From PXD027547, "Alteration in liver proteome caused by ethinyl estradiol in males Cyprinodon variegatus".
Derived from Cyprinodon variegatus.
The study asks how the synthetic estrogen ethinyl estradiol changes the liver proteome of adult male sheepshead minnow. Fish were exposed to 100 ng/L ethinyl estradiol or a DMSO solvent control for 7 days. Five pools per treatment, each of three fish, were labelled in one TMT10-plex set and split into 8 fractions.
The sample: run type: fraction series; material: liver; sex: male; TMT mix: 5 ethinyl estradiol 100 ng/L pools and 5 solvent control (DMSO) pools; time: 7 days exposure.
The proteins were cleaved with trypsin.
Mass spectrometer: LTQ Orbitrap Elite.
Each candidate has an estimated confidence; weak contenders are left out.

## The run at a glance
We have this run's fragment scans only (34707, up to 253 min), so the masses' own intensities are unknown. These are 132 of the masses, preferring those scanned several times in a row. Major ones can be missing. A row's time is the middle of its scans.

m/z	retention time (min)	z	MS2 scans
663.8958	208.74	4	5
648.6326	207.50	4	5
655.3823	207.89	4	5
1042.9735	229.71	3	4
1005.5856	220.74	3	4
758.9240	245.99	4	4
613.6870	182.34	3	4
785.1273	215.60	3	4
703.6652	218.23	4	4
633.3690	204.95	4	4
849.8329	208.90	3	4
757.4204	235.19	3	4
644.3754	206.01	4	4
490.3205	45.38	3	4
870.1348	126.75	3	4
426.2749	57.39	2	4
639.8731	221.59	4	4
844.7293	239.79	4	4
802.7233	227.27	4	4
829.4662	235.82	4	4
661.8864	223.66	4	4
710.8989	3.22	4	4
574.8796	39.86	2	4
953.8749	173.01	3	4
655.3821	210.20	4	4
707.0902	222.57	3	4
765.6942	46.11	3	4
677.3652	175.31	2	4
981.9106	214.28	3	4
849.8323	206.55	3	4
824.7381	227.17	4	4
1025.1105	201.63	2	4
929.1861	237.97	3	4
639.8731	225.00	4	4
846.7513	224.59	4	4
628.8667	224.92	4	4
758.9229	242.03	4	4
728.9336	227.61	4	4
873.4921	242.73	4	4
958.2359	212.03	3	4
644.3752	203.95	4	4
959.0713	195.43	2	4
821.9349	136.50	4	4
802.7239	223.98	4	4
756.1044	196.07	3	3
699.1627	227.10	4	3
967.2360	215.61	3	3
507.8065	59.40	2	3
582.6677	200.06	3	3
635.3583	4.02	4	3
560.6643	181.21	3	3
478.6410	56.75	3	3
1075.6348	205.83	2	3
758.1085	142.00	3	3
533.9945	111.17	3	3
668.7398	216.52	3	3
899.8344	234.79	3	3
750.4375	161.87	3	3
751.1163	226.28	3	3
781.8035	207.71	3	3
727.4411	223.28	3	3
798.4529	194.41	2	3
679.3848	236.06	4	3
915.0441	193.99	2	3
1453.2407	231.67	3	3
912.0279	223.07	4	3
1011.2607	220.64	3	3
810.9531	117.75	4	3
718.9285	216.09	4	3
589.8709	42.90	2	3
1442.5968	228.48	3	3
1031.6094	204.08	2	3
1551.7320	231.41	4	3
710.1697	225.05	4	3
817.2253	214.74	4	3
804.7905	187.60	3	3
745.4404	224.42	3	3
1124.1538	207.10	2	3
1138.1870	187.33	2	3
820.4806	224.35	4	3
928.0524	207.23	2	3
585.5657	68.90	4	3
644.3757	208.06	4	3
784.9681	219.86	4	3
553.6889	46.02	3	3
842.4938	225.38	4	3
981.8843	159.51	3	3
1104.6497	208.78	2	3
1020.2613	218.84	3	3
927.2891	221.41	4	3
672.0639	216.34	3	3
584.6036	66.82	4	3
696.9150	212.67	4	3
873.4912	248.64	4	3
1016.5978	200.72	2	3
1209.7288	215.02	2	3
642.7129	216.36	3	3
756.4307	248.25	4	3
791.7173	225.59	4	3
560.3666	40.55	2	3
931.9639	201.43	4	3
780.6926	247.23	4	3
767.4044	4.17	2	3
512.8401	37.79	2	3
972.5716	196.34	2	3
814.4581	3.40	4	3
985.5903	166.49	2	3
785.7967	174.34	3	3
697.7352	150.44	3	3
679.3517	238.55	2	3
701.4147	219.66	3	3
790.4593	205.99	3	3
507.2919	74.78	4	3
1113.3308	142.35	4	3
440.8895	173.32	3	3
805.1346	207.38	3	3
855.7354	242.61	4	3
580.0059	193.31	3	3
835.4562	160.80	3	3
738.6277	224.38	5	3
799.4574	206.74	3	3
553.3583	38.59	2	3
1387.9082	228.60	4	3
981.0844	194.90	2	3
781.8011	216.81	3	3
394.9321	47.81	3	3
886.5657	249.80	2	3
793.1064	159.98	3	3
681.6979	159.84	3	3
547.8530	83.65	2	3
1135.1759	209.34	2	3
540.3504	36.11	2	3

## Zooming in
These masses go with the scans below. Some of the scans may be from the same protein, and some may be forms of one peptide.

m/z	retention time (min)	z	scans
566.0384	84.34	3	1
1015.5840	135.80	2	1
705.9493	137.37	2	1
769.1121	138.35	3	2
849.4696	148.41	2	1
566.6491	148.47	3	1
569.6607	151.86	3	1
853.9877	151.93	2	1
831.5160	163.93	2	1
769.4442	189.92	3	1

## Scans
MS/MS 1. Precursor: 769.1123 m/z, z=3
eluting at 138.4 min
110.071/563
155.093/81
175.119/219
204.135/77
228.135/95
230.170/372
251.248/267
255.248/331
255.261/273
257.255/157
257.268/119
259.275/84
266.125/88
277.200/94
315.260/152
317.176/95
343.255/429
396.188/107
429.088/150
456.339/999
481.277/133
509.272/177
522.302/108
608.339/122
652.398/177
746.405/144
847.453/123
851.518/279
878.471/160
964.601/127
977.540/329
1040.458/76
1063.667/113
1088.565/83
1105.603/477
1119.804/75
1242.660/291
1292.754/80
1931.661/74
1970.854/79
Likeliest peptide: (+229.16)-IIPPGSGIVHQVNLEYLAR
Confidence: 99%
Source protein: aconitate hydratase (A0A3Q2DEW0)
Labelled peaks:
immonium H: 110.071
y_1: 175.119
int(QV): 228.135
cleaved tag: 230.170
int(HQ): 266.125
a_1: 315.260
b_1: 343.255
int(PPGSG): 396.188
b_2: 456.339
int(PPGSGI): 509.272
y_4: 522.302
b_7: 851.518
y_7: 878.471
b_8: 964.601
y_8: 977.540
b_9: 1063.667
y_9-NH3: 1088.565
y_9: 1105.603
y_10: 1242.660

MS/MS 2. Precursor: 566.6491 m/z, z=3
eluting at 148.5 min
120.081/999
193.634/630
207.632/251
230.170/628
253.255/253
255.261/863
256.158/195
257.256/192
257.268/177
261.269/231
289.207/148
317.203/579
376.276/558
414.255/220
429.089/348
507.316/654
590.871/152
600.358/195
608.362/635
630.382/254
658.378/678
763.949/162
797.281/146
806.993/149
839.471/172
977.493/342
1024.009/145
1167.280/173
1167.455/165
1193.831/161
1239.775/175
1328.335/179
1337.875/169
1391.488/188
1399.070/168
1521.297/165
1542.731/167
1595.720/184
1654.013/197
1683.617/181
Likeliest peptide: (+229.16)-SPPFFDGLTMK(+229.16)
Confidence: 99%
Source protein: aconitate hydratase (A0A3Q2DEW0)
Labelled peaks:
immonium F: 120.081
cleaved tag: 230.170
a_1: 289.207
b_1: 317.203
y_1: 376.276
b_2: 414.255
y_2: 507.316
y_3: 608.362
a_4: 630.382
b_4: 658.378
b_7: 977.493

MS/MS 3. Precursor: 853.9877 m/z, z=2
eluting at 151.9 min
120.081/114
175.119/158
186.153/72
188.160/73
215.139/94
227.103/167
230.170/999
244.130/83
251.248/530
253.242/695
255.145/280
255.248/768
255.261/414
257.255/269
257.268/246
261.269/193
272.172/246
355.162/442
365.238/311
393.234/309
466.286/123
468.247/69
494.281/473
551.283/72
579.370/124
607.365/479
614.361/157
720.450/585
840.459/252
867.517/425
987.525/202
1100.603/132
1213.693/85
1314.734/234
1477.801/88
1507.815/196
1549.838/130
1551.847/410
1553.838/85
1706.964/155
Likeliest peptide: (+229.16)-YTILFPEQLTPR
Confidence: 99%
Source protein: aconitate hydratase (A0A3Q2DEW0)
Labelled peaks:
immonium F: 120.081
y_1: 175.119
int(TI): 215.139
int(PE): 227.103
cleaved tag: 230.170
y_2-NH3: 255.145
y_2: 272.172
int(PEQ): 355.162
a_1: 365.238
b_1: 393.234
a_2: 466.286
int(PEQL): 468.247
b_2: 494.281
a_3: 579.370
b_3: 607.365
y_5: 614.361
b_4: 720.450
y_7: 840.459
b_5: 867.517
y_8: 987.525
y_9: 1100.603
y_10: 1213.693
y_11: 1314.734
parent: 1706.964

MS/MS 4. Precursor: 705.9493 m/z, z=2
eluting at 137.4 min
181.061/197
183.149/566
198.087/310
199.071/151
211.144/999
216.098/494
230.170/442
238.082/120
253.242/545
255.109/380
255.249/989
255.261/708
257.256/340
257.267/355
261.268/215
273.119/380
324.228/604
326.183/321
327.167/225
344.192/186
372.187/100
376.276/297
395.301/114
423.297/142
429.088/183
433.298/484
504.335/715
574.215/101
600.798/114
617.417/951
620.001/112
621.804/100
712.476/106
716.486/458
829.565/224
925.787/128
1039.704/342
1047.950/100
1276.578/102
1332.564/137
Likeliest peptide: QSGVPLLVLAGK(+229.16)
Confidence: 99%
Source protein: aconitate hydratase (A0A3Q2DEW0)
Labelled peaks:
b_2-H2O: 198.087
b_2-NH3: 199.071
b_2: 216.098
cleaved tag: 230.170
b_3-H2O: 255.109
b_3: 273.119
int(PLL): 324.228
a_4: 344.192
b_4: 372.187
y_1: 376.276
int(VPLL): 423.297
y_2: 433.298
y_3: 504.335
y_4: 617.417
y_5: 716.486
y_6: 829.565
y_8: 1039.704

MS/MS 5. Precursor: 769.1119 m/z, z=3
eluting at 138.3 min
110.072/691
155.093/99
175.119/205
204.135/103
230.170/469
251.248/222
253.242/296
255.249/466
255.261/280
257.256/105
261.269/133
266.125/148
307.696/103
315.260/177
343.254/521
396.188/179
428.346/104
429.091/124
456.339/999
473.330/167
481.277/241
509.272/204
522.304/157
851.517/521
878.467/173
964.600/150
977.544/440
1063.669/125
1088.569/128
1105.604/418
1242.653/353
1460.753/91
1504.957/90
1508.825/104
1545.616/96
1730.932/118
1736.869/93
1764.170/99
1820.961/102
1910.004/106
Same precursor as scan 1 and at about the same time. Shared peaks include scan 1's b_8, b_9, y_1, y_4, y_7, y_8, y_9 and y_10.
Likeliest peptide: (+229.16)-IIPPGSGIVHQVNLEYLAR
Confidence: 99%
Source protein: aconitate hydratase (A0A3Q2DEW0)
Labelled peaks:
immonium H: 110.072
y_1: 175.119
cleaved tag: 230.170
int(HQ): 266.125
a_1: 315.260
b_1: 343.254
int(PPGSG): 396.188
a_2: 428.346
b_2: 456.339
int(PPGSGI): 509.272
y_4: 522.304
b_7: 851.517
y_7: 878.467
b_8: 964.600
y_8: 977.544
b_9: 1063.669
y_9-NH3: 1088.569
y_9: 1105.604
y_10: 1242.653

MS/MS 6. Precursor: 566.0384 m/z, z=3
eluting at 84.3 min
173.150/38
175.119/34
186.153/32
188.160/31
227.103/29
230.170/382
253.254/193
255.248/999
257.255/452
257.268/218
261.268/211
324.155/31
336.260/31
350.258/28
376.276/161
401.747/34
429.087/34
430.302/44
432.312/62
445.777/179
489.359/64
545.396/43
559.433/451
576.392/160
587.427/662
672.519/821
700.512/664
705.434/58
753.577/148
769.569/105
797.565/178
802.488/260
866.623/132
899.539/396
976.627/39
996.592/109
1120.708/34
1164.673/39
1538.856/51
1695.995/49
Likeliest peptide: (+229.16)-K(+229.16)LPPPESIK(+229.16)
Confidence: 99%
Source protein: aconitate hydratase (A0A3Q2DEW0)
Labelled peaks:
int(PE): 227.103
cleaved tag: 230.170
int(PPE): 324.155
y_1: 376.276
y_5++: 401.747
y_2: 489.359
a_1: 559.433
y_3: 576.392
b_1: 587.427
a_2: 672.519
b_2: 700.512
y_4: 705.434
a_3: 769.569
b_3: 797.565
y_5: 802.488
y_6: 899.539
y_7: 996.592
b_6: 1120.708

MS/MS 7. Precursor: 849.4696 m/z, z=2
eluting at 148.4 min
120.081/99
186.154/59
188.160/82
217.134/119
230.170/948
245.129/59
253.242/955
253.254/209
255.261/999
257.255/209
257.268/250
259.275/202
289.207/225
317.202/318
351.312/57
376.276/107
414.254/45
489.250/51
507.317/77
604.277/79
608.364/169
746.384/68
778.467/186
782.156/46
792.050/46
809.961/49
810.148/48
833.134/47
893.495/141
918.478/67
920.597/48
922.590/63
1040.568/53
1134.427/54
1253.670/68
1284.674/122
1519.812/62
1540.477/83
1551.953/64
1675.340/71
The same neutral mass as scan 2, in a different charge state and at about the same time. Shared peaks include scan 2's b_1, b_2, y_1, y_2 and y_3.
Likeliest peptide: (+229.16)-SPPFFDGLTMK(+229.16)
Confidence: 99%
Source protein: aconitate hydratase (A0A3Q2DEW0)
Labelled peaks:
immonium F: 120.081
cleaved tag: 230.170
a_1: 289.207
b_1: 317.202
y_1: 376.276
b_2: 414.254
int(PPFF): 489.250
y_2: 507.317
int(PPFFD): 604.277
y_3: 608.364
y_5: 778.467
y_6: 893.495
y_7: 1040.568
y_9: 1284.674

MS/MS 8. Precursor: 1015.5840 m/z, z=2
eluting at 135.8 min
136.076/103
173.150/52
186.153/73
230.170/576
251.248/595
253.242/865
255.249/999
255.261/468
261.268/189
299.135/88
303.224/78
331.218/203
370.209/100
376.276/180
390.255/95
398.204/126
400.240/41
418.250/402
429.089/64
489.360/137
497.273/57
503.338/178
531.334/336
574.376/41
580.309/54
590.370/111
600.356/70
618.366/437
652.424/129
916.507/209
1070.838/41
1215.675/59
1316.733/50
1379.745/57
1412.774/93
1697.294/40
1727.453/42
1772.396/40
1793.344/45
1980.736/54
Likeliest peptide: (+229.16)-TSLSPGSGVVTYYLK(+229.16)
Confidence: 99%
Source protein: aconitate hydratase (A0A3Q2DEW0)
Labelled peaks:
immonium Y: 136.076
cleaved tag: 230.170
int(PGSG): 299.135
a_1: 303.224
b_1: 331.218
y_1: 376.276
a_2: 390.255
int(PGSGV): 398.204
b_2-H2O: 400.240
b_2: 418.250
y_2: 489.360
int(PGSGVV): 497.273
a_3: 503.338
b_3: 531.334
a_4: 590.370
b_4-H2O: 600.356
b_4: 618.366
y_3: 652.424
b_11: 1215.675

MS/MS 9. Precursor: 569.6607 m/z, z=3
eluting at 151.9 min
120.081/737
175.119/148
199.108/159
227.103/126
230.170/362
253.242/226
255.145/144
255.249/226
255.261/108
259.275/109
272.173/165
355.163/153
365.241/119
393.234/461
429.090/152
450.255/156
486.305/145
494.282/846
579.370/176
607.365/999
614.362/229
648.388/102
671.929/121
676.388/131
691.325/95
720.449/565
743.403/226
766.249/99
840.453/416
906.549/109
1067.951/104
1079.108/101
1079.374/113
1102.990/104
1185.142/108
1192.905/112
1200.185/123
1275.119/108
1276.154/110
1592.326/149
Same neutral mass as scan 3, at another charge and at about the same time. Recurring here: that scan's b_1, b_2, b_3, b_4, y_1, y_2, y_5 and y_7.
Likeliest peptide: (+229.16)-YTILFPEQLTPR
Confidence: 99%
Source protein: aconitate hydratase (A0A3Q2DEW0)
Labelled peaks:
immonium F: 120.081
y_1: 175.119
int(TP): 199.108
int(PE): 227.103
cleaved tag: 230.170
y_2-NH3: 255.145
y_2: 272.173
int(PEQ): 355.163
a_1: 365.241
b_1: 393.234
y_4: 486.305
b_2: 494.282
a_3: 579.370
b_3: 607.365
y_5: 614.362
b_4: 720.449
y_6: 743.403
y_7: 840.453

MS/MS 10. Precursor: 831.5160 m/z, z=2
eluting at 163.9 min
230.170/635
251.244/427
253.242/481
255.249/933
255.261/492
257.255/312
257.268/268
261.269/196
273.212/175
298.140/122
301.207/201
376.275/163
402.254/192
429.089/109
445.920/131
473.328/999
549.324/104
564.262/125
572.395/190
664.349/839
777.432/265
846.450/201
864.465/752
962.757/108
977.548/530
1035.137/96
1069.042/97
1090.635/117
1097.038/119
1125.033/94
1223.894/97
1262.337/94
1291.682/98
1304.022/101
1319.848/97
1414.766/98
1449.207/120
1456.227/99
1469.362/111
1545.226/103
Likeliest peptide: (+229.16)-ATFDISLIVPK(+229.16)
Confidence: 99%
Source protein: Aminopeptidase (A0A3Q2E5U5)
Labelled peaks:
cleaved tag: 230.170
a_1: 273.212
b_1: 301.207
y_1: 376.275
b_2: 402.254
y_2: 473.328
b_3: 549.324
y_3: 572.395
b_4: 664.349
b_5: 777.432
b_6-H2O: 846.450
b_6: 864.465
b_7: 977.548
b_8: 1090.635

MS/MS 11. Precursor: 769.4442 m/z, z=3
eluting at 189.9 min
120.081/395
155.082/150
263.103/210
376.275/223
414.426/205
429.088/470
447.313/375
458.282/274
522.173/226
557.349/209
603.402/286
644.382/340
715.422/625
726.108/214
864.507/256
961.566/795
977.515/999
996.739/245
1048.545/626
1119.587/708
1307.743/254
Likeliest peptide: (+229.16)-LDVSAFDAAIIPGGFGVAK(+229.16)
Confidence: 99%
Source protein: Si:ch211-153b23.5 (A0A3Q2DF12)
Labelled peaks:
immonium F: 120.081
int(PG): 155.082
int(FD): 263.103
y_1: 376.275
y_2: 447.313
b_2: 458.282
b_3: 557.349
y_4: 603.402
b_4: 644.382
b_5: 715.422
y_7: 864.507
y_8: 961.566
b_7: 977.515
b_8: 1048.545
b_9: 1119.587

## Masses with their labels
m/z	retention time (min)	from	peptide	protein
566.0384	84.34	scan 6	(+229.16)-K(+229.16)LPPPESIK(+229.16)	aconitate hydratase (A0A3Q2DEW0)
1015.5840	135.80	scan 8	(+229.16)-TSLSPGSGVVTYYLK(+229.16)	aconitate hydratase (A0A3Q2DEW0)
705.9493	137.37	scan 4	QSGVPLLVLAGK(+229.16)	aconitate hydratase (A0A3Q2DEW0)
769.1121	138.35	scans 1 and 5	(+229.16)-IIPPGSGIVHQVNLEYLAR	aconitate hydratase (A0A3Q2DEW0)
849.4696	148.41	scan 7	(+229.16)-SPPFFDGLTMK(+229.16)	aconitate hydratase (A0A3Q2DEW0)
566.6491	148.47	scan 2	(+229.16)-SPPFFDGLTMK(+229.16)	aconitate hydratase (A0A3Q2DEW0)
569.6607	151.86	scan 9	(+229.16)-YTILFPEQLTPR	aconitate hydratase (A0A3Q2DEW0)
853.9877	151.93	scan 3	(+229.16)-YTILFPEQLTPR	aconitate hydratase (A0A3Q2DEW0)
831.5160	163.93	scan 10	(+229.16)-ATFDISLIVPK(+229.16)	Aminopeptidase (A0A3Q2E5U5)
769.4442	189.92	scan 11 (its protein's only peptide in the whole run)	(+229.16)-LDVSAFDAAIIPGGFGVAK(+229.16)	Si:ch211-153b23.5 (A0A3Q2DF12) (rests on one peptide)

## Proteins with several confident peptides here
- Scans 1, 2, 3, 4, 5, 6, 7, 8 and 9: 6 peptides of aconitate hydratase (A0A3Q2DEW0). These scans cover residues 173-191, 473-487, 612-630, 728-739 and 802-813 of its 857 residues.